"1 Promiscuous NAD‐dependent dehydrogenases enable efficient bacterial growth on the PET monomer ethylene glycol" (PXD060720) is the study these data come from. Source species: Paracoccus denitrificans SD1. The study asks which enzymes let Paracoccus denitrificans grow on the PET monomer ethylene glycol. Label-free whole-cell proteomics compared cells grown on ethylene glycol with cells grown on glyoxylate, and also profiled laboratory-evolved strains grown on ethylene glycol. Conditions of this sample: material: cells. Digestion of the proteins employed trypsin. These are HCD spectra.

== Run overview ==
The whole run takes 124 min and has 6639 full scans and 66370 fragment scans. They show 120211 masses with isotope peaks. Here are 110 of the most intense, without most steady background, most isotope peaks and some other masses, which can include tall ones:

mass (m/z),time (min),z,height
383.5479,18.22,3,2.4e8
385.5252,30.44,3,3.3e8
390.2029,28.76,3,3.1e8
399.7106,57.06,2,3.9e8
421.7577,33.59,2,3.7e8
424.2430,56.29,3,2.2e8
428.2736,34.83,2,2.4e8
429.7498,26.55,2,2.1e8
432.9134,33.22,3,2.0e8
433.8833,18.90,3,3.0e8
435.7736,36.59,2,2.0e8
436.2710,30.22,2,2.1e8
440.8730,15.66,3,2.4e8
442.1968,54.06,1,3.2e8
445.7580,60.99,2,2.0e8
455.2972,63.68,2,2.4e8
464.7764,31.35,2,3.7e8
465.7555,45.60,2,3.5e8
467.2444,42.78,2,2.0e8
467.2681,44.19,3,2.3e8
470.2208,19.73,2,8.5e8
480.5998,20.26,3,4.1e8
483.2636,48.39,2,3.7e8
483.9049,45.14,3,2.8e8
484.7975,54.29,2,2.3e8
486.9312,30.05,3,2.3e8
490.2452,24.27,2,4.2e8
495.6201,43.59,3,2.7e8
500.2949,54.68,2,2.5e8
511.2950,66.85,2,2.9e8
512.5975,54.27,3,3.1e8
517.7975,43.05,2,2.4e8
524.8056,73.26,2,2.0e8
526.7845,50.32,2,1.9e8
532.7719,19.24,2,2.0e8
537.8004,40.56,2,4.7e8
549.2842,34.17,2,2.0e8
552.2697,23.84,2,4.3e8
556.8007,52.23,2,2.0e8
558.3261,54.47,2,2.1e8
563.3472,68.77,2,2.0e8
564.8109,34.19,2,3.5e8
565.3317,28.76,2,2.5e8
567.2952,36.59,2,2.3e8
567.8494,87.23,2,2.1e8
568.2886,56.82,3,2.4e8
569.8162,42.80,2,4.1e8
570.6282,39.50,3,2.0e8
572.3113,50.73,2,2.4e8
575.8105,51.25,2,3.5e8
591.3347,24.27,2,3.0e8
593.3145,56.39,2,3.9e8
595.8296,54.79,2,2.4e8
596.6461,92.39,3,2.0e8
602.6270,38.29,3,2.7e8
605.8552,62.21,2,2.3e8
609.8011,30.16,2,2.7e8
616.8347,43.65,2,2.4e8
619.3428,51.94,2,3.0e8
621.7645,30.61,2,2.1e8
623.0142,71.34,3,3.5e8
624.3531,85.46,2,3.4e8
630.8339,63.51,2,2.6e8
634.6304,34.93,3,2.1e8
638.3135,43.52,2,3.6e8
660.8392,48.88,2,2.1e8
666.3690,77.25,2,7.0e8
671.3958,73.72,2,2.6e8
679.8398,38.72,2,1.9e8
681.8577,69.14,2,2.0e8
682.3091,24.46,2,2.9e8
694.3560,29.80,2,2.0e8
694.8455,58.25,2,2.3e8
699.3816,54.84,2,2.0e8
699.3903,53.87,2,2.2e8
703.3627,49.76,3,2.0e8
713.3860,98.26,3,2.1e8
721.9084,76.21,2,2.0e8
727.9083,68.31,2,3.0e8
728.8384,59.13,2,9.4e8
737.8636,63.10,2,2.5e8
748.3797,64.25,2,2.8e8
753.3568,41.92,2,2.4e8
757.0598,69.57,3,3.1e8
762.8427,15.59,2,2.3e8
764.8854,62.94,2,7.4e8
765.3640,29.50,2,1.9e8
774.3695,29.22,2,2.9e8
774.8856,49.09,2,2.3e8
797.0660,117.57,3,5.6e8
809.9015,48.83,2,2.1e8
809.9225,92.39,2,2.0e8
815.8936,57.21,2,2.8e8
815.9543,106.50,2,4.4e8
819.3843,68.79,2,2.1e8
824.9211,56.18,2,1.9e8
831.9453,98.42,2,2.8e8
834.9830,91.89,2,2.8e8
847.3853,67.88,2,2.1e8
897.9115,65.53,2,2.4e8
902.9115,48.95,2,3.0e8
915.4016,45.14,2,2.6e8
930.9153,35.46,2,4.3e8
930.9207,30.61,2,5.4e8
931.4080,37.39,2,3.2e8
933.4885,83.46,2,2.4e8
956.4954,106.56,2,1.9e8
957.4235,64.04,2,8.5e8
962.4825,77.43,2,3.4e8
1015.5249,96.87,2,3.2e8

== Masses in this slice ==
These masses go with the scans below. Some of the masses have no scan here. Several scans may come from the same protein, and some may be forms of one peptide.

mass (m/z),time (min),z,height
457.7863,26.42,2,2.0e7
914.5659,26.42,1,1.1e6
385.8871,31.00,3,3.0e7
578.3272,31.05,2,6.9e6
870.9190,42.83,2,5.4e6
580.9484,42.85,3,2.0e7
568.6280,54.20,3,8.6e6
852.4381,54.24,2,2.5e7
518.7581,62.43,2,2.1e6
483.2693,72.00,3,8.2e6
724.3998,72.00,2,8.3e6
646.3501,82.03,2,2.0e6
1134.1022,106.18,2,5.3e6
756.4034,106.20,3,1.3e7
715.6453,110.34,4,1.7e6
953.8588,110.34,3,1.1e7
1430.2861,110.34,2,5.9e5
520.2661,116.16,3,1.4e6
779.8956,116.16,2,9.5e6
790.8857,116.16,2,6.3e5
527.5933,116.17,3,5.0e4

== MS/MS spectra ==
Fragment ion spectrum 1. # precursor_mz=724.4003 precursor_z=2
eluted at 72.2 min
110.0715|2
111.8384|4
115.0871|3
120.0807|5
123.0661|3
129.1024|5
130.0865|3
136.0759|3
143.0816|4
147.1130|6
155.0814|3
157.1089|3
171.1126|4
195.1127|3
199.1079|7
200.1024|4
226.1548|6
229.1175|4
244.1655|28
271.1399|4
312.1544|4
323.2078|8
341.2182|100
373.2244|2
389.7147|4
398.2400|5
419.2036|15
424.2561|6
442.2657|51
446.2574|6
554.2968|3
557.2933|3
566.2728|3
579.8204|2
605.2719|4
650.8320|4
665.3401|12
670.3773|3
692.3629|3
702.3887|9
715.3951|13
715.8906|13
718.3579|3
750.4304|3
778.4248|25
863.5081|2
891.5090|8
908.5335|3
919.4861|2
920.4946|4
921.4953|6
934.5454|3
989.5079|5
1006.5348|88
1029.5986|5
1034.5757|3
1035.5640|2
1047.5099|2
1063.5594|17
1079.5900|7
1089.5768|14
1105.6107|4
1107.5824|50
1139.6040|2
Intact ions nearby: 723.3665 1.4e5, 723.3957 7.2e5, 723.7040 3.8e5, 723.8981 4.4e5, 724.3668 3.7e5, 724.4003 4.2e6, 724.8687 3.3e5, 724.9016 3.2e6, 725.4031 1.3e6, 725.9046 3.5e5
Annotated peaks:
y1 147.11
y2 244.17
y3 341.22
y4 442.27
y5 557.29
y6 670.38
y9 1029.60
b3 419.20
b4 566.27
b5 665.34
b6 778.42
b6^2 389.71
b7 891.51
b7^2 446.26
b8 1006.53
b9 1107.58
b9^2 554.30
y1-H2O 129.10
y1-NH3 130.09
y2-H2O 226.15
y3-H2O 323.21
y4-H2O 424.26
b8-NH3 989.51
b9-H2O 1089.58
a6 750.43
a7 863.51
a9 1079.59
prec-H2O^2 715.40
prec-NH3^2 715.89
internal TP-CO 171.11
internal PP 195.11
internal TP 199.11
internal ID 229.12
immonium F 120.08
Top hit: RFDFVIIDTPPK
Confidence: confident, 99%
Protein: Cobyrinic acid a,c-diamide synthase (Pden_1306, A1B1L7)

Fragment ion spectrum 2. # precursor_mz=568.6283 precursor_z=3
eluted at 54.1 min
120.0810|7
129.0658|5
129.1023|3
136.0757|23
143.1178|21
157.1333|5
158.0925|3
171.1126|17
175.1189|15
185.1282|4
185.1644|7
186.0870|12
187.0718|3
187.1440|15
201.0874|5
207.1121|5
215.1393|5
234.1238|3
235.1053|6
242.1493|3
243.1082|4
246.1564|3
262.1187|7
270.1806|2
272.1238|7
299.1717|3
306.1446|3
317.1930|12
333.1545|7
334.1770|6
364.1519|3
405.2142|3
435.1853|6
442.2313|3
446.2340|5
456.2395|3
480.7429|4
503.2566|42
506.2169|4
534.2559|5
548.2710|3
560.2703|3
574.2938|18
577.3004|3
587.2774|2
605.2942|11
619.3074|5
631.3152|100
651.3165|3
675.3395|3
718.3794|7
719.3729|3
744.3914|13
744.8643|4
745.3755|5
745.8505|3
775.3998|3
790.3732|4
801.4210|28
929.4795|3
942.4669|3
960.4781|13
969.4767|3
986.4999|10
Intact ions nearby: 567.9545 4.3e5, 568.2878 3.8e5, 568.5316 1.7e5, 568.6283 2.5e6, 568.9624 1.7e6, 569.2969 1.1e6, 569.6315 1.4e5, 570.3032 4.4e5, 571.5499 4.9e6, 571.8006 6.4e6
Annotated peaks:
y1 175.12
y2 246.16
y3 317.19
y4 446.23
y5 503.26
y6 574.29
y7 631.32
y9 801.42
y10 929.48
y11 986.50
b2 171.11
b3 334.18
b4 405.21
b5 534.26
b6 605.29
b7 718.38
b8 775.40
b10 960.48
y1-NH3 158.09
y10-H2O^2 456.24
y11-NH3 969.48
y13-NH3^2 577.30
b6-H2O 587.28
b10-H2O 942.47
a2 143.12
internal GA 129.07
internal AL-CO 157.13
internal AL 185.13
internal GQ 186.09
internal GE 187.07
internal AE 201.09
internal AY-CO 207.11
internal AY 235.11
internal ALG 242.15
internal GQG 243.11
internal AEA 272.12
internal LGQ 299.17
internal AYA 306.14
internal YAE 364.15
internal AYAE 435.19
immonium Y 136.08
Top hit: VAYAEALGQGLGAGEAAR
Confidence: confident, 99%
Protein: Cobyrinic acid a,c-diamide synthase (Pden_1306, A1B1L7)

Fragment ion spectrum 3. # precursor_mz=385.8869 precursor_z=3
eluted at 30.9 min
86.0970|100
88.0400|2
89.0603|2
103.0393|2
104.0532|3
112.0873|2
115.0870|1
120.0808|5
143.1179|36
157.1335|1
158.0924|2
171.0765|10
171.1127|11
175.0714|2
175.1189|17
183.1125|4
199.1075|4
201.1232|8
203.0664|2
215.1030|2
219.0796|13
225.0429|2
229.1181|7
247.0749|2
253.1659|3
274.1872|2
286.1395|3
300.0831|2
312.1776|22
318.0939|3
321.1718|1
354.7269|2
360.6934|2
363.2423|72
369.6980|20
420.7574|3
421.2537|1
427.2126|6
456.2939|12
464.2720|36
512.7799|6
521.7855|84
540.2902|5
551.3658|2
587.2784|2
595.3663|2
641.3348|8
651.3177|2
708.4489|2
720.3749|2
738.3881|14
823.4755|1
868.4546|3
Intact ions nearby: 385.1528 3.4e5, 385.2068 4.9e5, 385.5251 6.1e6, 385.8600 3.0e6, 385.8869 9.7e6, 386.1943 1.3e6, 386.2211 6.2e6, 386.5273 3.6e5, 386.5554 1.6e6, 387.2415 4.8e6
Annotated peaks:
y1 175.12
y4 456.29
y6^2 363.24
y7^2 420.76
y8^2 464.27
y9^2 521.79
b2 229.12
b8 868.45
y1-NH3 158.09
y5-NH3 595.37
y6-NH3 708.45
y6-NH3^2 354.73
y7-NH3 823.48
y9-H2O^2 512.78
a2 201.12
internal DS-CO 175.07
internal DS 203.07
internal DSD-H2O 300.08
internal DSD 318.09
immonium L/I 86.10
immonium D 88.04
immonium R-NH3 112.09
Top hit: IDSDLRPALR
Confidence: confident, 99%
Protein: Cobyrinic acid a,c-diamide synthase (Pden_1306, A1B1L7)
Likely also present: AVDMPTIDHR (3+, m/z 385.52): b2 171.11, b3 286.14, y2 312.18, y4 540.29, y5 641.33, y6 738.39

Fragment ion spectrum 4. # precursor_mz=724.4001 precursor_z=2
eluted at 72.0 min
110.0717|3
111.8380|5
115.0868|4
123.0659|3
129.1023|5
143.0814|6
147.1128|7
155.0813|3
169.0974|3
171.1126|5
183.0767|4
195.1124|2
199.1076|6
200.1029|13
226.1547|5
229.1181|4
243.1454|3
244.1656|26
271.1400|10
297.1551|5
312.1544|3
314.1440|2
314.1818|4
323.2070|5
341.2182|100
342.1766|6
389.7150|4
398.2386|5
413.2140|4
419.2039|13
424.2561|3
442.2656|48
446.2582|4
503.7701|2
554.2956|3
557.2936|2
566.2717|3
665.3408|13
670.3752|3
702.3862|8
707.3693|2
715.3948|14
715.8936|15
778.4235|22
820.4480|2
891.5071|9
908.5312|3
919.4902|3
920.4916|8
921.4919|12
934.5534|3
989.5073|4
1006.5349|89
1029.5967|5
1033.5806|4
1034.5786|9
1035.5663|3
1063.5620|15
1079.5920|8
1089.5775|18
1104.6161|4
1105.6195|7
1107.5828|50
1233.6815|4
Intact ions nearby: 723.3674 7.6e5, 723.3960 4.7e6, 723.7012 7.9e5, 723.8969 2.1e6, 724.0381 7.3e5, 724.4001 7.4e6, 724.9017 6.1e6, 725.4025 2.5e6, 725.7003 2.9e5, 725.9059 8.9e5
The same precursor as scan 1 and at about the same time. Recurring here: scan 1's b9^2, y1, y2, y3, y4, y5, y6 and y9.
Annotated peaks:
y1 147.11
y2 244.17
y3 341.22
y4 442.27
y5 557.29
y6 670.38
y9 1029.60
b3 419.20
b4 566.27
b5 665.34
b6 778.42
b6^2 389.72
b7 891.51
b7^2 446.26
b8 1006.53
b8^2 503.77
b9 1107.58
b9^2 554.30
y1-H2O 129.10
y2-H2O 226.15
y3-H2O 323.21
y4-H2O 424.26
b8-NH3 989.51
b9-H2O 1089.58
a9 1079.59
prec-H2O^2 715.39
prec-NH3^2 715.89
internal TP-CO 171.11
internal PP 195.11
internal TP 199.11
internal ID 229.12
Top hit: RFDFVIIDTPPK
Confidence: confident, 99%
Protein: Cobyrinic acid a,c-diamide synthase (Pden_1306, A1B1L7)
Likely also present: AAAGAAITLDQMLAK (2+, m/z 722.89): b2 143.08, b4 271.14, b5 342.18, b6 413.21, y8 919.49

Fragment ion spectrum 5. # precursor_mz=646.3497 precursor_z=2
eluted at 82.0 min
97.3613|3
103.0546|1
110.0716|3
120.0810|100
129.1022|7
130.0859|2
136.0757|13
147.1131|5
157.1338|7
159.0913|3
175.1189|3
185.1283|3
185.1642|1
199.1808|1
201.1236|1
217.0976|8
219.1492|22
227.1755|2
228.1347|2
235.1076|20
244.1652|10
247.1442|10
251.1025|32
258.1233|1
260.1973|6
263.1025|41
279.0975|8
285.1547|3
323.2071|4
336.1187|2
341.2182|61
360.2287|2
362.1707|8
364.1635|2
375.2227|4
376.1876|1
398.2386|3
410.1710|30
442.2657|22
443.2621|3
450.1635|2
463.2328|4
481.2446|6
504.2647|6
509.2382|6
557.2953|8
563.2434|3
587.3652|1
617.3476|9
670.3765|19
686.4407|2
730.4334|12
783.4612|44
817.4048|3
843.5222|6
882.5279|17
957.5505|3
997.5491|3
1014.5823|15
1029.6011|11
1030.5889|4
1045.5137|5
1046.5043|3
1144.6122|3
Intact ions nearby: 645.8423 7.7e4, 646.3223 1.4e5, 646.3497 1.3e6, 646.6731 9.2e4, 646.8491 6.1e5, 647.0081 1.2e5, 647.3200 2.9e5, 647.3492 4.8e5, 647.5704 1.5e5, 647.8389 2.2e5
Relative to scan 4, this peptide measures about 156.10 Da lighter. Recurring here: that scan's y1, y2, y3, y4, y5, y6 and y9. Shifted by that mass: scan 4's b3 to 263.10 (b2 here), b4 to 410.17 (b3 here), b5 to 509.24 (b4 here).
Annotated peaks:
y1 147.11
y2 244.17
y3 341.22
y4 442.27
y5 557.30
y6 670.38
y7 783.46
y8 882.53
y9 1029.60
b2 263.10
b3 410.17
b4 509.24
y1-H2O 129.10
y1-NH3 130.09
y3-H2O 323.21
a2 235.11
a4 481.24
internal II-CO 199.18
internal FV-CO 219.15
internal II 227.18
internal FV 247.14
internal FVI 360.23
internal DFV 362.17
immonium F 120.08
Top hit: FDFVIIDTPPK
Confidence: confident, 99%
Protein: Cobyrinic acid a,c-diamide synthase (Pden_1306, A1B1L7)
Likely also present: DYGNLLLEDLK (2+, m/z 646.84): y2 260.20, b2 279.10, b3 336.12, y3 375.22, b4 450.16, y4 504.26, b5 563.24, y5 617.35, y6 730.43, y7 843.52, y9 1014.58

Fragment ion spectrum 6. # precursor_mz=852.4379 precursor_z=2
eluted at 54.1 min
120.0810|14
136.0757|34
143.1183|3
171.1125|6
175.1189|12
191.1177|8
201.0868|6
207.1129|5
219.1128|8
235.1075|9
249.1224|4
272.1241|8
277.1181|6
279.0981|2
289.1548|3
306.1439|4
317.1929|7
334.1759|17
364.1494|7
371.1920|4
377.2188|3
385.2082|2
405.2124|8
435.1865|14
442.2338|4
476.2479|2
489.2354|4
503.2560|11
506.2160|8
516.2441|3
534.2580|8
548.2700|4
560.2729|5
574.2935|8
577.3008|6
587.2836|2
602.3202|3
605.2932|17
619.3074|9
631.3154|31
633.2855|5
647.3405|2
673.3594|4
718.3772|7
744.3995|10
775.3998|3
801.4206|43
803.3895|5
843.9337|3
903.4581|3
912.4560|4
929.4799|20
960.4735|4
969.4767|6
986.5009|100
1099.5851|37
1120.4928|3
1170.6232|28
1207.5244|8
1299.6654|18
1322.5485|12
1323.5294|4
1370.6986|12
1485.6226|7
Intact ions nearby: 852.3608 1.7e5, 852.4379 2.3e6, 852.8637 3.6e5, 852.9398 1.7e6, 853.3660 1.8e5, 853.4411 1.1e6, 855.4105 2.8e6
Same neutral mass as scan 2, at another charge and at about the same time. Shared peaks include that scan's y1, y3, y5, y6, y7, y9, y10 and y11.
Annotated peaks:
y1 175.12
y3 317.19
y5 503.26
y6 574.29
y7 631.32
y8 744.40
y9 801.42
y10 929.48
y11 986.50
y12 1099.59
y13 1170.62
y14 1299.67
y15 1370.70
b2 171.11
b3 334.18
b4 405.21
b5 534.26
b6 605.29
b7 718.38
b8 775.40
b9 903.46
b10 960.47
y10-NH3 912.46
y11-NH3 969.48
y13-NH3^2 577.30
b5-H2O 516.24
b6-H2O 587.28
a2 143.12
a4 377.22
prec-NH3^2 843.93
internal AE 201.09
internal AY-CO 207.11
internal AY 235.11
internal AEA 272.12
internal AYA 306.14
internal YAE 364.15
internal EALG 371.19
internal AEAL 385.21
internal AYAE 435.19
immonium Y 136.08
Top hit: VAYAEALGQGLGAGEAAR
Confidence: confident, 99%
Protein: Cobyrinic acid a,c-diamide synthase (Pden_1306, A1B1L7)

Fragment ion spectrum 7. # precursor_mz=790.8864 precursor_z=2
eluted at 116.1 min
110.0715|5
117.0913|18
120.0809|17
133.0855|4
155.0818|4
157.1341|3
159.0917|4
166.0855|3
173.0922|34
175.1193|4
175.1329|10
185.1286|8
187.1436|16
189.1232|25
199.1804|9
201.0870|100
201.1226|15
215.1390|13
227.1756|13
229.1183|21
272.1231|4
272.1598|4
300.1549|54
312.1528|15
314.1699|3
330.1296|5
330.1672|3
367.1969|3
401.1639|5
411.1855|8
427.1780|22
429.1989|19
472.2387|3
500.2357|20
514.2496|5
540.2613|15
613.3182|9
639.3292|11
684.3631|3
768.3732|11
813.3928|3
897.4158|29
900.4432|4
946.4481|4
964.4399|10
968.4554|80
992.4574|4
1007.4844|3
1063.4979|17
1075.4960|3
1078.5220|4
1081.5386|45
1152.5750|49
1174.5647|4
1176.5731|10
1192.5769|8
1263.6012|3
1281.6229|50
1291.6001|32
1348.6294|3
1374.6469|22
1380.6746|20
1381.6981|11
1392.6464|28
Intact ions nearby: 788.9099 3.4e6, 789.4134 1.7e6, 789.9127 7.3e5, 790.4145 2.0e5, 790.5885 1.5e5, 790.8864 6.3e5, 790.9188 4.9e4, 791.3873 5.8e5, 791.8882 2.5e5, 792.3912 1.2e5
Annotated peaks:
y2 189.12
y4 427.18
y5 540.26
y6 639.33
y7 768.37
y8 897.42
y9 968.46
y10 1081.54
y11 1152.58
y12 1281.62
y13 1380.67
b2 201.09
b3 300.15
b4 429.20
b5 500.24
b6 613.32
b7 684.36
b8 813.39
b12 1291.60
b13 1392.65
y12-H2O 1263.60
b4-H2O 411.19
b13-H2O 1374.65
a2 173.09
a3 272.16
a5 472.24
internal AL-CO 157.13
internal AL 185.13
internal TL-CO 187.14
internal EV-CO 201.12
internal TL 215.14
internal EV 229.12
internal EAL 314.17
internal AEE 330.13
Top hit: AEVEALAEEVLDTLG plus a sodium ion in place of a proton (+21.982 Da), site not determined
Confidence: probable, 90%
Protein: Cobyrinic acid a,c-diamide synthase (Pden_1306, A1B1L7)

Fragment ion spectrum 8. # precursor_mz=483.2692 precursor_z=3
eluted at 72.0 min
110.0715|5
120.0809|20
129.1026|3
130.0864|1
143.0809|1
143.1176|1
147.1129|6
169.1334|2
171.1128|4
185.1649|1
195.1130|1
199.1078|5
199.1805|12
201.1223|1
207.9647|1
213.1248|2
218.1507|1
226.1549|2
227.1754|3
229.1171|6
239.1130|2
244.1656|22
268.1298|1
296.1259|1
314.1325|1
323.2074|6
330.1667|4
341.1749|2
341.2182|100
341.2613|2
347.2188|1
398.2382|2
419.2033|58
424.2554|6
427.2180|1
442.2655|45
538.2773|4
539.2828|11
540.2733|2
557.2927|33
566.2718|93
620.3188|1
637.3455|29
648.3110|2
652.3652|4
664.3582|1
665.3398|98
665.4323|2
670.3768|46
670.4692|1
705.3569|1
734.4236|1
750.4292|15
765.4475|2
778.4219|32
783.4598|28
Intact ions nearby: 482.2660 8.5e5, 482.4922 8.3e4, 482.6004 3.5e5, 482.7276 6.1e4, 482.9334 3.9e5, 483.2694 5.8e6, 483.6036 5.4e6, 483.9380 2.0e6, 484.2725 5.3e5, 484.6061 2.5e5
The same neutral mass as scan 4, in a different charge state and at about the same time. Recurring here: that scan's b5, b6, y1, y2, y3, y4, y5 and y6.
Annotated peaks:
y1 147.11
y2 244.17
y3 341.22
y3^2 171.11
y4 442.27
y5 557.29
y6 670.38
y7 783.46
b3 419.20
b4 566.27
b5 665.34
b6 778.42
y1-H2O 129.10
y1-NH3 130.09
y2-H2O 226.15
y3-H2O 323.21
y4-H2O 424.26
y4-NH3^2 213.12
y5-H2O 539.28
y6-H2O 652.37
y7-H2O 765.45
y11-H2O^2 637.35
b5-NH3 648.31
a4 538.28
a6 750.43
internal PP 195.11
internal TP 199.11
internal II-CO 199.18
internal ID-CO 201.12
internal II 227.18
internal ID 229.12
internal DTP-H2O 296.13
internal DTP 314.13
internal IDT 330.17
internal IDTP 427.22
immonium F 120.08
Top hit: RFDFVIIDTPPK
Confidence: confident, 99%
Protein: Cobyrinic acid a,c-diamide synthase (Pden_1306, A1B1L7)

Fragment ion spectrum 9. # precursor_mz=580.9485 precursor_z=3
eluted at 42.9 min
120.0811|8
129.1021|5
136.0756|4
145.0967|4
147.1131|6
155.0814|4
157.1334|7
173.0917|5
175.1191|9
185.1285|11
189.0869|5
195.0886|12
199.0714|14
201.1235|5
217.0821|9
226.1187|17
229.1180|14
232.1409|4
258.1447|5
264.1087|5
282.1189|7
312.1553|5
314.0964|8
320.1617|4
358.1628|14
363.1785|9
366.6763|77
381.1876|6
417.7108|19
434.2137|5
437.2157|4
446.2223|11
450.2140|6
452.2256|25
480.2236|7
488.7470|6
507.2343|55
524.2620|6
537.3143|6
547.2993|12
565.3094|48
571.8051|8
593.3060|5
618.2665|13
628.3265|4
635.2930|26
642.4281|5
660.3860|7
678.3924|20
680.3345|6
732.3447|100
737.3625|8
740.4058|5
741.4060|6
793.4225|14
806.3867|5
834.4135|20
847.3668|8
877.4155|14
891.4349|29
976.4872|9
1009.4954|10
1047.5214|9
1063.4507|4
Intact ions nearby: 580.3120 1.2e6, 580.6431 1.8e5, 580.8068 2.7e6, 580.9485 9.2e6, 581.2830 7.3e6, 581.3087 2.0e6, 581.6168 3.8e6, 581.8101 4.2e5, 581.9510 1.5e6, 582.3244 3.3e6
Annotated peaks:
y1 175.12
y2 232.14
y3 363.18
y4 450.21
y5 507.23
y6 635.29
y7 732.34
y7^2 366.68
y8 847.37
y10 1063.45
b2 195.09
b3 282.12
b4 381.19
b5 452.23
b6 565.31
b7 678.39
b8 793.42
b10 1009.50
y6-NH3 618.27
y7-NH3^2 358.16
b3-H2O 264.11
b5-H2O 434.21
b6-H2O 547.30
b7-H2O 660.39
a6 537.31
internal AL-CO 157.13
internal AL 185.13
internal DT-CO 189.09
internal DT-H2O 199.07
internal LD-CO 201.12
internal DT 217.08
internal PQ 226.12
internal LD 229.12
internal SVA 258.14
Top hit: GHSVALLDTDPQGSMGR
Confidence: confident, 99%
Protein: Cobyrinic acid a,c-diamide synthase (Pden_1306, A1B1L7)

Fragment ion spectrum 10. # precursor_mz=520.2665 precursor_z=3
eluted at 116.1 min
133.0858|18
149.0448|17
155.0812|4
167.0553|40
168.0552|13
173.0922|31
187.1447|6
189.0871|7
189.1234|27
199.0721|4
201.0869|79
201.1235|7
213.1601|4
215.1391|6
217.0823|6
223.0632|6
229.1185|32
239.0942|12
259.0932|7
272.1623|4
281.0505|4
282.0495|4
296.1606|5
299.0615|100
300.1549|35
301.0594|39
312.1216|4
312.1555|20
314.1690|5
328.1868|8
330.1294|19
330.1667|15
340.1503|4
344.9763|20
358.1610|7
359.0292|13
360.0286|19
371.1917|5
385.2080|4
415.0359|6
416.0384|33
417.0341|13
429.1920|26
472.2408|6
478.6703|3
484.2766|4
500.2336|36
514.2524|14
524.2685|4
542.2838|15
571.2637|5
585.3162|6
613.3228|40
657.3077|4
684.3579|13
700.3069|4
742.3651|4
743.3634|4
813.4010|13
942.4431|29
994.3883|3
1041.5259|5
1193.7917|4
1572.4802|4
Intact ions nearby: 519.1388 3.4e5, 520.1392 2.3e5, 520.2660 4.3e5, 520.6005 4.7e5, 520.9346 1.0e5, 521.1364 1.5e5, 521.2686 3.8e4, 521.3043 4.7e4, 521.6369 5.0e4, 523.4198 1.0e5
Against scan 7, this peptide measures about 21.98 Da lighter. Recurring here: scan 7's b2, b3, b4, b5, b6, b7, b8 and y2.
Annotated peaks:
y2 189.12
b2 201.09
b3 300.15
b4 429.19
b5 500.23
b6 613.32
b7 684.36
b8 813.40
b9 942.44
b10 1041.53
a2 173.09
a3 272.16
a5 472.24
internal EAL-H2O 296.16
internal AEE-H2O 312.12
internal LDT-H2O 312.16
internal EAL 314.17
internal VLD 328.19
internal AEE 330.13
internal LDT 330.17
internal EVE-H2O 340.15
internal EVE 358.16
internal EALA 385.21
Top hit: AEVEALAEEVLDTLG
Confidence: confident, 99%
Protein: Cobyrinic acid a,c-diamide synthase (Pden_1306, A1B1L7)

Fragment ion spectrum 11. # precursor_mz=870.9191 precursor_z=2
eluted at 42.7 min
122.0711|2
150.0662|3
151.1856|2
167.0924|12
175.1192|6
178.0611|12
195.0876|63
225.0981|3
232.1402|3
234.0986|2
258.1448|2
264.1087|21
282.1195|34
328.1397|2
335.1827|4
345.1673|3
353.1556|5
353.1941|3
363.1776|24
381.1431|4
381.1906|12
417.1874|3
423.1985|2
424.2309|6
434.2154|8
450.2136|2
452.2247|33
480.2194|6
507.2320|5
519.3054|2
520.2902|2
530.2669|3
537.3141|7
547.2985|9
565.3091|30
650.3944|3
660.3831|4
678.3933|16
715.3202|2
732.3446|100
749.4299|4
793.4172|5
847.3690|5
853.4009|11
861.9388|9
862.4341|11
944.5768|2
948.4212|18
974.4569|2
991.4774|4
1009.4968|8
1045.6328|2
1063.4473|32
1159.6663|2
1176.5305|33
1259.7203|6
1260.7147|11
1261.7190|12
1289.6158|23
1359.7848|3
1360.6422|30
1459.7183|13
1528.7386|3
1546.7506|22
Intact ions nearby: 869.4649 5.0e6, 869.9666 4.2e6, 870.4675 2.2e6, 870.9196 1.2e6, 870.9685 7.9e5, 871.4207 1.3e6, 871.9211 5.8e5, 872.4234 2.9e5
The same neutral mass as scan 9, in a different charge state and at about the same time. Recurring here: that scan's y1, y2, y3, y4, y5, y7, y8 and y10.
Annotated peaks:
y1 175.12
y2 232.14
y3 363.18
y4 450.21
y5 507.23
y7 732.34
y8 847.37
y9 948.42
y10 1063.45
y11 1176.53
y12 1289.62
y13 1360.64
y14 1459.72
y15 1546.75
b2 195.09
b3 282.12
b4 381.19
b5 452.22
b6 565.31
b7 678.39
b8 793.42
b10 1009.50
y3-H2O 345.17
y7-NH3 715.32
y15-H2O 1528.74
b3-H2O 264.11
b5-H2O 434.22
b6-H2O 547.30
b7-H2O 660.38
b10-H2O 991.48
a2 167.09
a4 353.19
a5 424.23
a6 537.31
a7 650.39
internal HS 225.10
internal SVA 258.14
Top hit: GHSVALLDTDPQGSMGR
Confidence: confident, 99%
Protein: Cobyrinic acid a,c-diamide synthase (Pden_1306, A1B1L7)

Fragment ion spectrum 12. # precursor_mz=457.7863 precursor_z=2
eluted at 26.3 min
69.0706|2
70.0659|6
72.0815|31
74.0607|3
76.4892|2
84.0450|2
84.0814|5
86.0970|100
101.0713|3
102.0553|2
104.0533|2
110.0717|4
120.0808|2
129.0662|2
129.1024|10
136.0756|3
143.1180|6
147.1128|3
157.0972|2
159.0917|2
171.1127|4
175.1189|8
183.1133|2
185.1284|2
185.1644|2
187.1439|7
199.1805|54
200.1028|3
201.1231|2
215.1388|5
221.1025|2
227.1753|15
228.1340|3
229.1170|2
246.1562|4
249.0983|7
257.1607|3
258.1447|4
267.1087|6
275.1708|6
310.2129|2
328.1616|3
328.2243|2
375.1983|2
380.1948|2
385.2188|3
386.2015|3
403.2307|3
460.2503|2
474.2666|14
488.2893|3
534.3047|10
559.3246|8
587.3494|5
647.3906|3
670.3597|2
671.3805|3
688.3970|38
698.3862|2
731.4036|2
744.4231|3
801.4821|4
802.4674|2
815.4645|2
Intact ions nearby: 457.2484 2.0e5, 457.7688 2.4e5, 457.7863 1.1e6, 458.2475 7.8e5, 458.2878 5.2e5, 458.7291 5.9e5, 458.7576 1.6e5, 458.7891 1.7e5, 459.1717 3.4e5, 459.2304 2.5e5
Annotated peaks:
y1 147.11
y2 275.17
y3 403.23
y4 474.27
y5 587.35
y6 688.40
y7 801.48
b2 227.18
b3 328.22
y1-H2O 129.10
y2-H2O 257.16
y2-NH3 258.14
y3-H2O 385.22
y3-NH3 386.20
b3-H2O 310.21
a2 199.18
internal IA 185.13
internal IT-CO 187.14
internal AQ 200.10
internal IT 215.14
internal AQQ 328.16
immonium T 74.06
immonium Q-NH3 84.05
immonium K-NH3 84.08
immonium L/I 86.10
immonium Q 101.07
Top hit: IITIAQQK
Confidence: confident, 99%
Protein: Cobyrinic acid a,c-diamide synthase (Pden_1306, A1B1L7)

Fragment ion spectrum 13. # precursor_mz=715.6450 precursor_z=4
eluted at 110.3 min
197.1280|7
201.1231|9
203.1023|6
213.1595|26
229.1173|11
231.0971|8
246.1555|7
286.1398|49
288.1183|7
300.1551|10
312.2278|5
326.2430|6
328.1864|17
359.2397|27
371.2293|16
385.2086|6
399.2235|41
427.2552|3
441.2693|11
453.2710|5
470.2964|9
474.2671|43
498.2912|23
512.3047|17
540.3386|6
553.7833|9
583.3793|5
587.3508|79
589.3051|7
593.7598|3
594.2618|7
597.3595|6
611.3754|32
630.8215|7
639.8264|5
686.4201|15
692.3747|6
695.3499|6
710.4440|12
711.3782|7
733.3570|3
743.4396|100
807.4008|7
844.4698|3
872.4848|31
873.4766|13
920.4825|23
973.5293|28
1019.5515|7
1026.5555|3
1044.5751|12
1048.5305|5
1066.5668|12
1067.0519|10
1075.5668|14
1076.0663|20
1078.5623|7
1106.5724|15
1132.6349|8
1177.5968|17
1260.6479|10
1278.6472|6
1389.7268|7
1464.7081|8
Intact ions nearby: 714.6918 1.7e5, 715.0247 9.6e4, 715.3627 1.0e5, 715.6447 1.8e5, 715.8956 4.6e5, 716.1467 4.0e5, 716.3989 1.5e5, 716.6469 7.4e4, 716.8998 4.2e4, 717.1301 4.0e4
Annotated peaks:
y2 246.16
y3 359.24
y4 474.27
y5 587.35
y6 686.42
y7 743.44
y8 872.48
y9 973.53
y10 1044.58
y20^2 1075.57
b3 286.14
b4 399.22
b5 498.29
b6 611.38
b7 710.44
y10-H2O 1026.56
y20-H2O^2 1066.57
y20-NH3^2 1067.05
b21-H2O^2 1078.56
a4 371.23
a5 470.30
a6 583.38
internal VP 197.13
internal DL-CO 201.12
internal TE-CO 203.10
internal LV 213.16
internal DL 229.12
internal TE 231.10
internal TEG 288.12
internal ADL 300.16
internal VLV 312.23
internal LVL 326.24
internal DLV 328.19
internal GVLD 385.21
internal DLVL 441.27
y20^2 13C 1076.07
Top hit: VADLVLVPVATSHVDLWATEGVLDLAR
Confidence: confident, 99%
Protein: Cobyrinic acid a,c-diamide synthase (Pden_1306, A1B1L7)

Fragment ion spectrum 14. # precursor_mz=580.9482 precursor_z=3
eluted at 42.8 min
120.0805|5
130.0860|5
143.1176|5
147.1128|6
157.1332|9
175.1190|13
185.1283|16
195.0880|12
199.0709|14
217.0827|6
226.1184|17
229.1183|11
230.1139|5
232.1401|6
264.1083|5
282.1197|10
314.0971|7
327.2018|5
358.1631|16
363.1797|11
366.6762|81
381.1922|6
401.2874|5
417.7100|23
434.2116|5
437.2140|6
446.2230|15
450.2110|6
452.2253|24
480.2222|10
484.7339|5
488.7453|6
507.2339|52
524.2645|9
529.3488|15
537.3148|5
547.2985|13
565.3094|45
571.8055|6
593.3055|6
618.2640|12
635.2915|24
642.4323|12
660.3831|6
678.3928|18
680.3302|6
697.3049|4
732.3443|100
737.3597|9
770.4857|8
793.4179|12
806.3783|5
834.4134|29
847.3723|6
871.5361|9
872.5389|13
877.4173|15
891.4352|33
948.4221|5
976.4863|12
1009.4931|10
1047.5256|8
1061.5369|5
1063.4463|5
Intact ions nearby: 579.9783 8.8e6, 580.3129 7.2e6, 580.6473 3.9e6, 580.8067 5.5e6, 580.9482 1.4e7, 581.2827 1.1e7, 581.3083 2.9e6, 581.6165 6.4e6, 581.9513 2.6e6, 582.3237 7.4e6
Same neutral mass as scan 11, in a different charge state and at about the same time. Shared peaks include scan 11's y2, y3, y4, y5, y7, y8, y9 and y10.
Annotated peaks:
y1 175.12
y2 232.14
y3 363.18
y4 450.21
y5 507.23
y6 635.29
y7 732.34
y7^2 366.68
y8 847.37
y9 948.42
y10 1063.45
b2 195.09
b3 282.12
b4 381.19
b5 452.23
b6 565.31
b7 678.39
b8 793.42
b10 1009.49
y6-NH3 618.26
y7-NH3^2 358.16
b3-H2O 264.11
b5-H2O 434.21
b6-H2O 547.30
b7-H2O 660.38
a6 537.31
internal AL-CO 157.13
internal AL 185.13
internal DT-H2O 199.07
internal DT 217.08
internal PQ 226.12
internal LD 229.12
Top hit: GHSVALLDTDPQGSMGR
Confidence: confident, 99%
Protein: Cobyrinic acid a,c-diamide synthase (Pden_1306, A1B1L7)
Likely also present: GADHVTNTATQIQIIR (3+, m/z 579.98): y3 401.29, b5 480.22, y4 529.35, y5 642.43, y6 770.49, y7 871.54

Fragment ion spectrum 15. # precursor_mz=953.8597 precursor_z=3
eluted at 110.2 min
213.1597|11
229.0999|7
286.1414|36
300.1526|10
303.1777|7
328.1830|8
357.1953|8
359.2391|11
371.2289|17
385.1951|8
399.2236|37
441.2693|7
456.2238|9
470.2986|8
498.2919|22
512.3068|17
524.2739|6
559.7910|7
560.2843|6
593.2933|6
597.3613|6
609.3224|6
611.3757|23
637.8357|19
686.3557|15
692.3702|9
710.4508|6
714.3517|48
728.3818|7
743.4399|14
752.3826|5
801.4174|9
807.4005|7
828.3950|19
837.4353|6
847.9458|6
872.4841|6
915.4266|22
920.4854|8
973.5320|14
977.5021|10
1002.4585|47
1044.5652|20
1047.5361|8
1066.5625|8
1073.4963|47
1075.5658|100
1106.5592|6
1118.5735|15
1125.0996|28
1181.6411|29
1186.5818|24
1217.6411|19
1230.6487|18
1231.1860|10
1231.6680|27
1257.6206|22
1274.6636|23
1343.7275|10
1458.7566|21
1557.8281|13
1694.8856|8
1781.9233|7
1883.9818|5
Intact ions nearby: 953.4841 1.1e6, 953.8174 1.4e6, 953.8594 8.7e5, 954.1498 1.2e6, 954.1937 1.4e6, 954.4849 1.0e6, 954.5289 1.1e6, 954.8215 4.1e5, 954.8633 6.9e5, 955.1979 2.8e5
The same neutral mass as scan 13, in a different charge state and at about the same time. Recurring here: that scan's b6, b7, y3, y7, y8, y9, y10 and y20^2.
Annotated peaks:
y3 359.24
y7 743.44
y8 872.48
y9 973.53
y10 1044.57
y11 1230.65
y12 1343.73
y13 1458.76
y14 1557.83
y15 1694.89
y15^2 847.95
y16 1781.92
y18^2 977.50
y20^2 1075.57
y21^2 1125.10
y22^2 1181.64
y23^2 1231.19
b3 286.14
b4 399.22
b5 498.29
b6 611.38
b7 710.45
y20-H2O^2 1066.56
a4 371.23
a5 470.30
internal LV 213.16
internal ADL 300.15
internal DLVL 441.27
Top hit: VADLVLVPVATSHVDLWATEGVLDLAR
Confidence: confident, 99%
Protein: Cobyrinic acid a,c-diamide synthase (Pden_1306, A1B1L7)
Likely also present: LPVMMGVTFAAVGPMVAIASSNPGQEGAR (3+, m/z 953.48): y3 303.18, y7 714.35, b7 728.38, y8 828.40, y9 915.43, y10 1002.46, b10 1047.54, y11 1073.50, b11 1118.57, y12 1186.58, b12 1217.64, y13 1257.62, b13 1274.66

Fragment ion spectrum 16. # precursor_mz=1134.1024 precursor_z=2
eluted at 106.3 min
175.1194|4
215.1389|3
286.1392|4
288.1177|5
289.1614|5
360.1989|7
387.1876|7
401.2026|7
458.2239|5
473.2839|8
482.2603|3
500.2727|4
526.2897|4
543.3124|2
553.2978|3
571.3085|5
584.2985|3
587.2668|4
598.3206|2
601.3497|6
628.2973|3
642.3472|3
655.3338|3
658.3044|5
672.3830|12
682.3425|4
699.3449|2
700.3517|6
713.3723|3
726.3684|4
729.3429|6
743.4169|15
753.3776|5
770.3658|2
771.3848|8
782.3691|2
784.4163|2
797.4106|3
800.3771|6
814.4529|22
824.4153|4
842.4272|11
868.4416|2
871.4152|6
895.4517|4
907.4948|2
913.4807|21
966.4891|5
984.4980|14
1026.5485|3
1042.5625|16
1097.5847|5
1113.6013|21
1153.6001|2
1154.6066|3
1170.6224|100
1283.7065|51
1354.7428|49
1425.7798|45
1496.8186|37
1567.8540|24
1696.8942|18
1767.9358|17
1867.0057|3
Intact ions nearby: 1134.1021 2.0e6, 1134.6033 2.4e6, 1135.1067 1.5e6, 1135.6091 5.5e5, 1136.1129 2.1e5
Annotated peaks:
y1 175.12
y2 289.16
y3 360.20
y4 473.28
y6 672.38
y7 743.42
y8 814.45
y10 1042.56
y11 1113.60
y12 1170.62
y13 1283.71
y14 1354.74
y15 1425.78
y16 1496.82
y17 1567.85
y18 1696.89
y19 1767.94
y20 1867.01
b2 215.14
b4 401.20
b5 500.27
b6 571.31
b7 700.35
b8 771.38
b9 842.43
b11 984.50
b12 1097.58
b13 1154.61
y12-NH3 1153.60
b5-H2O 482.26
b6-H2O 553.30
b7-H2O 682.34
b8-H2O 753.38
b9-H2O 824.42
b10-H2O 895.45
b11-H2O 966.49
a6 543.31
internal GEV 286.14
internal TGE 288.12
internal TGEV 387.19
Top hit: LTGEVAEAAAALGAEVAAAQLANR
Confidence: confident, 99%
Protein: Cobyrinic acid a,c-diamide synthase (Pden_1306, A1B1L7)

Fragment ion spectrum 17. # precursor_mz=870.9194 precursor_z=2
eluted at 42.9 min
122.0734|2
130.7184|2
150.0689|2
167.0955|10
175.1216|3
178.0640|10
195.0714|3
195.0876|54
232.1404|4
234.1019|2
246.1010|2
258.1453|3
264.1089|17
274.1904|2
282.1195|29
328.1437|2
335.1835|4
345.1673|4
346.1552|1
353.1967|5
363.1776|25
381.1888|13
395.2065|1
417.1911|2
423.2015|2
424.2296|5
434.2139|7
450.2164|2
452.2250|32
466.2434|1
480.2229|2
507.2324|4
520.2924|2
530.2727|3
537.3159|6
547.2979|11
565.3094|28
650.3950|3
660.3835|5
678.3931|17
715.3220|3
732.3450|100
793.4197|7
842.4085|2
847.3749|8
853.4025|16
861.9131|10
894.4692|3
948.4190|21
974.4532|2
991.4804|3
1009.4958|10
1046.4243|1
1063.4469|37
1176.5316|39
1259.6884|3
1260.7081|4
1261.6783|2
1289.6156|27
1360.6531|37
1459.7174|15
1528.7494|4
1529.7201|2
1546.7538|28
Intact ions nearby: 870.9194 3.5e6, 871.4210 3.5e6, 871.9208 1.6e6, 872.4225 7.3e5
The same neutral mass as scan 9, at another charge and at about the same time. Shared peaks include that scan's y1, y2, y3, y4, y5, y7, y8 and y10.
Annotated peaks:
y1 175.12
y2 232.14
y3 363.18
y4 450.22
y5 507.23
y7 732.35
y8 847.37
y9 948.42
y10 1063.45
y11 1176.53
y12 1289.62
y13 1360.65
y14 1459.72
y15 1546.75
y16^2 842.41
b2 195.09
b3 282.12
b4 381.19
b5 452.23
b6 565.31
b7 678.39
b8 793.42
b9 894.47
b10 1009.50
y3-H2O 345.17
y3-NH3 346.16
y7-NH3 715.32
y10-NH3 1046.42
y15-H2O 1528.75
y15-NH3 1529.72
b3-H2O 264.11
b5-H2O 434.21
b6-H2O 547.30
b7-H2O 660.38
b10-H2O 991.48
a2 167.10
a5 424.23
a6 537.32
a7 650.40
prec-H2O^2 861.91
internal SVA 258.15
internal HSVA 395.21
Top hit: GHSVALLDTDPQGSMGR
Confidence: confident, 99%
Protein: Cobyrinic acid a,c-diamide synthase (Pden_1306, A1B1L7)

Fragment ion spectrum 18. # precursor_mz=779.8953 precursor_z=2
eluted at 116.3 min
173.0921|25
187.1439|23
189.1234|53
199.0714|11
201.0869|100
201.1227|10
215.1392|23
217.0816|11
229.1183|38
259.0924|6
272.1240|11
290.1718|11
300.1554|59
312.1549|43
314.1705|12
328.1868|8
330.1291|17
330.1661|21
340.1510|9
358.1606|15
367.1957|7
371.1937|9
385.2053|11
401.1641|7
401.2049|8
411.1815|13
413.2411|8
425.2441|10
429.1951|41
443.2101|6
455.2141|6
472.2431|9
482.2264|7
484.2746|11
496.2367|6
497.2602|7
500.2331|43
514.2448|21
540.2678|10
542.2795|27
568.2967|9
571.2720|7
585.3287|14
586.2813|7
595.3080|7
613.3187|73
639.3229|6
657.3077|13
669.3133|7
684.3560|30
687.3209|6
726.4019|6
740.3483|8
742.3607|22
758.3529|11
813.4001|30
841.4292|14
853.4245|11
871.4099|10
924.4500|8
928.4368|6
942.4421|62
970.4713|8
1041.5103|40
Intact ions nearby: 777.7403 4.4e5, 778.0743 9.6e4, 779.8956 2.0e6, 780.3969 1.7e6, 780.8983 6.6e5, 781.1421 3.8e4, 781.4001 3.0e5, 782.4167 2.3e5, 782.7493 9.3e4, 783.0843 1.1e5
Same neutral mass as scan 10, in a different charge state and at about the same time. Recurring here: scan 10's b4, b5, b6, b7, b8, b9, b10 and y2.
Annotated peaks:
y2 189.12
y3 290.17
b2 201.09
b3 300.16
b4 429.20
b5 500.23
b6 613.32
b7 684.36
b8 813.40
b9 942.44
b10 1041.51
b5-H2O 482.23
b6-H2O 595.31
a2 173.09
a4 401.20
a5 472.24
internal TL-CO 187.14
internal DT-H2O 199.07
internal EV-CO 201.12
internal TL 215.14
internal DT 217.08
internal EV 229.12
internal EE 259.09
internal LDT-H2O 312.15
internal EAL 314.17
internal VLD 328.19
internal AEE 330.13
internal LDT 330.17
internal EVE-H2O 340.15
internal EVE 358.16
internal EALA 385.21
internal VEAL 413.24
internal LAEE 443.21
Top hit: AEVEALAEEVLDTLG
Confidence: confident, 99%
Protein: Cobyrinic acid a,c-diamide synthase (Pden_1306, A1B1L7)

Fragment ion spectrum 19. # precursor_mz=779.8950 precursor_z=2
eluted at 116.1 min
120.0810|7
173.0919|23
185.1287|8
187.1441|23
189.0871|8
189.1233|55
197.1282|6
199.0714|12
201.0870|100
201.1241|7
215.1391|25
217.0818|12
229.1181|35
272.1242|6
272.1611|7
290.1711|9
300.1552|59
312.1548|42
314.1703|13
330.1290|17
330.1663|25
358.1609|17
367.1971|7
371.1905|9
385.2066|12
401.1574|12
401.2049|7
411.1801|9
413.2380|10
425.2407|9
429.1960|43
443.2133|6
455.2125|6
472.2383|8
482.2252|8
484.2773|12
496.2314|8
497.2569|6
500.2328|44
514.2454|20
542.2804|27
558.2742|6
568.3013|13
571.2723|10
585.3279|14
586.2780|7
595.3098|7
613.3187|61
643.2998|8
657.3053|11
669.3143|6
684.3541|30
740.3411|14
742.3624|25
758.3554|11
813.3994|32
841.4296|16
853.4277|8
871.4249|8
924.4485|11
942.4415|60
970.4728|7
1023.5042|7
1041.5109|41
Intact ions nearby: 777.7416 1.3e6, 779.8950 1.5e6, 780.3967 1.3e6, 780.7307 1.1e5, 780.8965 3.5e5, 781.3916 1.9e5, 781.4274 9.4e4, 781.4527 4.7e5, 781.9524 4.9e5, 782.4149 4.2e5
The same precursor as scan 18 and at about the same time. Recurring here: that scan's b5, b6, b7, b8, b9, b10, y2 and y3.
Annotated peaks:
y2 189.12
y3 290.17
b2 201.09
b3 300.16
b4 429.20
b5 500.23
b6 613.32
b7 684.35
b8 813.40
b9 942.44
b10 1041.51
b5-H2O 482.23
b6-H2O 595.31
b10-H2O 1023.50
a2 173.09
a3 272.16
a4 401.20
a5 472.24
a6 585.33
internal AL 185.13
internal TL-CO 187.14
internal DT-CO 189.09
internal TL-H2O 197.13
internal DT-H2O 199.07
internal EV-CO 201.12
internal TL 215.14
internal DT 217.08
internal EV 229.12
internal LDT-H2O 312.15
internal EAL 314.17
internal AEE 330.13
internal LDT 330.17
internal EVE 358.16
internal EALA 385.21
internal VEAL 413.24
internal LAEE 443.21
Top hit: AEVEALAEEVLDTLG
Confidence: confident, 99%
Protein: Cobyrinic acid a,c-diamide synthase (Pden_1306, A1B1L7)

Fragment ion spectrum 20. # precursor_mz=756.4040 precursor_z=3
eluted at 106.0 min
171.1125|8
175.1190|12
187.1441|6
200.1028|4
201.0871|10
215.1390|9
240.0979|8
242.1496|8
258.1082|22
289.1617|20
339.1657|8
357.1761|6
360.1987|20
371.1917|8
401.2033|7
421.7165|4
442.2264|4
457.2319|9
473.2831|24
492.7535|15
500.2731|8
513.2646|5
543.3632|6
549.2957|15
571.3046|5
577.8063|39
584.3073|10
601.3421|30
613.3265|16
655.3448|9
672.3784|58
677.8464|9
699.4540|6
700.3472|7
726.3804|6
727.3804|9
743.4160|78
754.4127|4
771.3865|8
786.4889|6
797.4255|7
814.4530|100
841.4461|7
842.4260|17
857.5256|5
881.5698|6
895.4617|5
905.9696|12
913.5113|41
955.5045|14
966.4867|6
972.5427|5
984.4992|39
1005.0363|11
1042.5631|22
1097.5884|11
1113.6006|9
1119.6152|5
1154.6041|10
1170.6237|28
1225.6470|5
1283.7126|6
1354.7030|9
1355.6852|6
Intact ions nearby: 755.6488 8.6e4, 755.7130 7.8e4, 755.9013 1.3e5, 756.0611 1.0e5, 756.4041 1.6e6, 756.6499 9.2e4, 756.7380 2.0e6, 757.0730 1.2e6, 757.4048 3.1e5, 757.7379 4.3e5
The same neutral mass as scan 16, in a different charge state and at about the same time. Shared peaks include that scan's y4, y6, y7, y8, y10, y11, y12 and y13.
Annotated peaks:
y1 175.12
y2 289.16
y3 360.20
y4 473.28
y5 601.34
y6 672.38
y7 743.42
y8 814.45
y10 1042.56
y11 1113.60
y12 1170.62
y13 1283.71
b2 215.14
b4 401.20
b5 500.27
b6 571.30
b7 700.35
b8 771.39
b9 842.43
b11 984.50
b12 1097.59
b13 1154.60
b14 1225.65
y8-NH3 797.43
b11-H2O 966.49
a2 187.14
internal VA 171.11
internal AQ 200.10
internal AE 201.09
internal GAE-H2O 240.10
internal QL 242.15
internal GAE 258.11
internal GEVA 357.18
internal VAEA 371.19
Top hit: LTGEVAEAAAALGAEVAAAQLANR
Confidence: confident, 99%
Protein: Cobyrinic acid a,c-diamide synthase (Pden_1306, A1B1L7)

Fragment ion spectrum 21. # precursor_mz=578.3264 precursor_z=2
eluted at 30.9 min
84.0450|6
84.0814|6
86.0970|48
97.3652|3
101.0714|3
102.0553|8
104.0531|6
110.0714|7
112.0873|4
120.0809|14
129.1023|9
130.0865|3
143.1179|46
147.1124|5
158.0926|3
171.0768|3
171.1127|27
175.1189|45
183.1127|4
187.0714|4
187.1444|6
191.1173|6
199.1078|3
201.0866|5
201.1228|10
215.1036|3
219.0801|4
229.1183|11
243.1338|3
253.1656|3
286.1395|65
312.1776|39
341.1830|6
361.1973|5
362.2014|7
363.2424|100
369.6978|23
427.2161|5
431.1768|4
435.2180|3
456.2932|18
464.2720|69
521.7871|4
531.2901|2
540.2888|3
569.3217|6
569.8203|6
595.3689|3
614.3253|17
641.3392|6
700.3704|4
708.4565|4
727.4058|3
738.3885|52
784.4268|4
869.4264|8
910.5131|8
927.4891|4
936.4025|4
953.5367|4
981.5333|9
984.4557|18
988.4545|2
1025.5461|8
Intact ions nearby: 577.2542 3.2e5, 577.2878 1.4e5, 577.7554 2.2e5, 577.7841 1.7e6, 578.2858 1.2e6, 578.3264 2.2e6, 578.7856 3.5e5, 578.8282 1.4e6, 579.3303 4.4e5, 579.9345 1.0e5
Same neutral mass as scan 3, in a different charge state and at about the same time. The peaks in common include scan 3's b2, y1, y4, y6^2, y8^2 and y9^2.
Annotated peaks:
y1 175.12
y4 456.29
y6^2 363.24
y8^2 464.27
y9^2 521.79
b2 229.12
b4 431.18
b9 981.53
y1-NH3 158.09
y5-NH3 595.37
y6-NH3 708.46
y8-NH3 910.51
y9-NH3 1025.55
a2 201.12
a9 953.54
prec-H2O^2 569.32
immonium L/I 86.10
immonium R-NH3 112.09
prec-H2O^2 13C 569.82
Top hit: IDSDLRPALR
Confidence: confident, 98%
Protein: Cobyrinic acid a,c-diamide synthase (Pden_1306, A1B1L7)
Likely also present: AVDMPTIDHR (2+, m/z 577.78): b2 171.11, b3 286.14, y2 312.18, y4 540.29, y5 641.34, y6 738.39, y7 869.43, y8 984.46

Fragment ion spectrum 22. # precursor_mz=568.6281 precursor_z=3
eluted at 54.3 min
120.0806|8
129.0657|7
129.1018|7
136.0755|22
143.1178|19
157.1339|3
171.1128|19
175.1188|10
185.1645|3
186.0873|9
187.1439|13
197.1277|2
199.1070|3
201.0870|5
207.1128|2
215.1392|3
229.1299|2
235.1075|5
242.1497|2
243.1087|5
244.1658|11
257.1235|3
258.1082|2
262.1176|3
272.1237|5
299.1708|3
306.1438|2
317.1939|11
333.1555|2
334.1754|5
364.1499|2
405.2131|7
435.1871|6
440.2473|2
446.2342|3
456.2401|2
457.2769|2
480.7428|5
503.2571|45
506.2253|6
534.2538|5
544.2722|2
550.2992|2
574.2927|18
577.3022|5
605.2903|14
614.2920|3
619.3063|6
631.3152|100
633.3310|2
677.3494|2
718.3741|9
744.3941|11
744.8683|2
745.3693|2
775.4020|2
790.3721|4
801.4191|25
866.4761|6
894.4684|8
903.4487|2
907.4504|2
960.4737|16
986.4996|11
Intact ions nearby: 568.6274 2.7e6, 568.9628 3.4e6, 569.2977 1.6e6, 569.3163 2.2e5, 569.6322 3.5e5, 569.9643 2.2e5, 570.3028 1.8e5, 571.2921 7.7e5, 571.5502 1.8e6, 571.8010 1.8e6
The same precursor as scan 2 and at about the same time. Shared peaks include scan 2's y1, y3, y4, y5, y6, y7, y9 and y11.
Annotated peaks:
y1 175.12
y3 317.19
y4 446.23
y5 503.26
y6 574.29
y7 631.32
y8 744.39
y9 801.42
y11 986.50
y12^2 550.30
b2 171.11
b3 334.18
b4 405.21
b5 534.25
b6 605.29
b7 718.37
b8 775.40
b9 903.45
b10 960.47
y2-NH3 229.13
y7-NH3 614.29
y10-H2O^2 456.24
y13-NH3^2 577.30
a2 143.12
internal GA 129.07
internal GQ 186.09
internal AE 201.09
internal AY-CO 207.11
internal AY 235.11
internal ALG 242.15
internal GQG 243.11
internal AGE 258.11
internal AEA 272.12
internal LGQ 299.17
internal AYA 306.14
internal YAE 364.15
internal AYAE 435.19
immonium Y 136.08
Top hit: VAYAEALGQGLGAGEAAR
Confidence: confident, 99%
Protein: Cobyrinic acid a,c-diamide synthase (Pden_1306, A1B1L7)

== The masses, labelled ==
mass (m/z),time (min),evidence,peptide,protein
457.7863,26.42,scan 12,IITIAQQK,"Cobyrinic acid a,c-diamide synthase (A1B1L7)"
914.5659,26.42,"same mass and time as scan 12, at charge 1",IITIAQQK,"Cobyrinic acid a,c-diamide synthase (A1B1L7)"
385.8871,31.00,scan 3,IDSDLRPALR,"Cobyrinic acid a,c-diamide synthase (A1B1L7)"
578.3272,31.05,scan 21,IDSDLRPALR,"Cobyrinic acid a,c-diamide synthase (A1B1L7)"
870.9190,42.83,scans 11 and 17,GHSVALLDTDPQGSMGR,"Cobyrinic acid a,c-diamide synthase (A1B1L7)"
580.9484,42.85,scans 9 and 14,GHSVALLDTDPQGSMGR,"Cobyrinic acid a,c-diamide synthase (A1B1L7)"
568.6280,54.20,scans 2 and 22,VAYAEALGQGLGAGEAAR,"Cobyrinic acid a,c-diamide synthase (A1B1L7)"
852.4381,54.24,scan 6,VAYAEALGQGLGAGEAAR,"Cobyrinic acid a,c-diamide synthase (A1B1L7)"
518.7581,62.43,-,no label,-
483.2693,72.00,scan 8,RFDFVIIDTPPK,"Cobyrinic acid a,c-diamide synthase (A1B1L7)"
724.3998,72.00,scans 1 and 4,RFDFVIIDTPPK,"Cobyrinic acid a,c-diamide synthase (A1B1L7)"
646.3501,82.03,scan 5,FDFVIIDTPPK,"Cobyrinic acid a,c-diamide synthase (A1B1L7)"
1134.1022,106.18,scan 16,LTGEVAEAAAALGAEVAAAQLANR,"Cobyrinic acid a,c-diamide synthase (A1B1L7)"
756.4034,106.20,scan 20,LTGEVAEAAAALGAEVAAAQLANR,"Cobyrinic acid a,c-diamide synthase (A1B1L7)"
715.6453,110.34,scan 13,VADLVLVPVATSHVDLWATEGVLDLAR,"Cobyrinic acid a,c-diamide synthase (A1B1L7)"
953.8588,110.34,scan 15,VADLVLVPVATSHVDLWATEGVLDLAR,"Cobyrinic acid a,c-diamide synthase (A1B1L7)"
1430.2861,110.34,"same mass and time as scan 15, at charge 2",VADLVLVPVATSHVDLWATEGVLDLAR,"Cobyrinic acid a,c-diamide synthase (A1B1L7)"
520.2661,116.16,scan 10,AEVEALAEEVLDTLG,"Cobyrinic acid a,c-diamide synthase (A1B1L7)"
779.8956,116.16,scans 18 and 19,AEVEALAEEVLDTLG,"Cobyrinic acid a,c-diamide synthase (A1B1L7)"
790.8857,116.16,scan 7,AEVEALAEEVLDTLG with a sodium ion in place of a proton (+21.982 Da) (unlocalised),"Cobyrinic acid a,c-diamide synthase (A1B1L7)"
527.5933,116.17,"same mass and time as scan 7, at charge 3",AEVEALAEEVLDTLG with a sodium ion in place of a proton (+21.982 Da); the site is not settled,"Cobyrinic acid a,c-diamide synthase (A1B1L7)"

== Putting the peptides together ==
- Scans 1, 2, 3, 4, 5, 6, 7, 8, 9, 10, 11, 12, 13, 14, 15, 16, 17, 18, 19, 20, 21 and 22: 9 peptides of Cobyrinic acid a,c-diamide synthase (Pden_1306, A1B1L7). These scans cover residues 5-12, 32-48, 83-131, 150-191 and 197-211 of its 211 residues.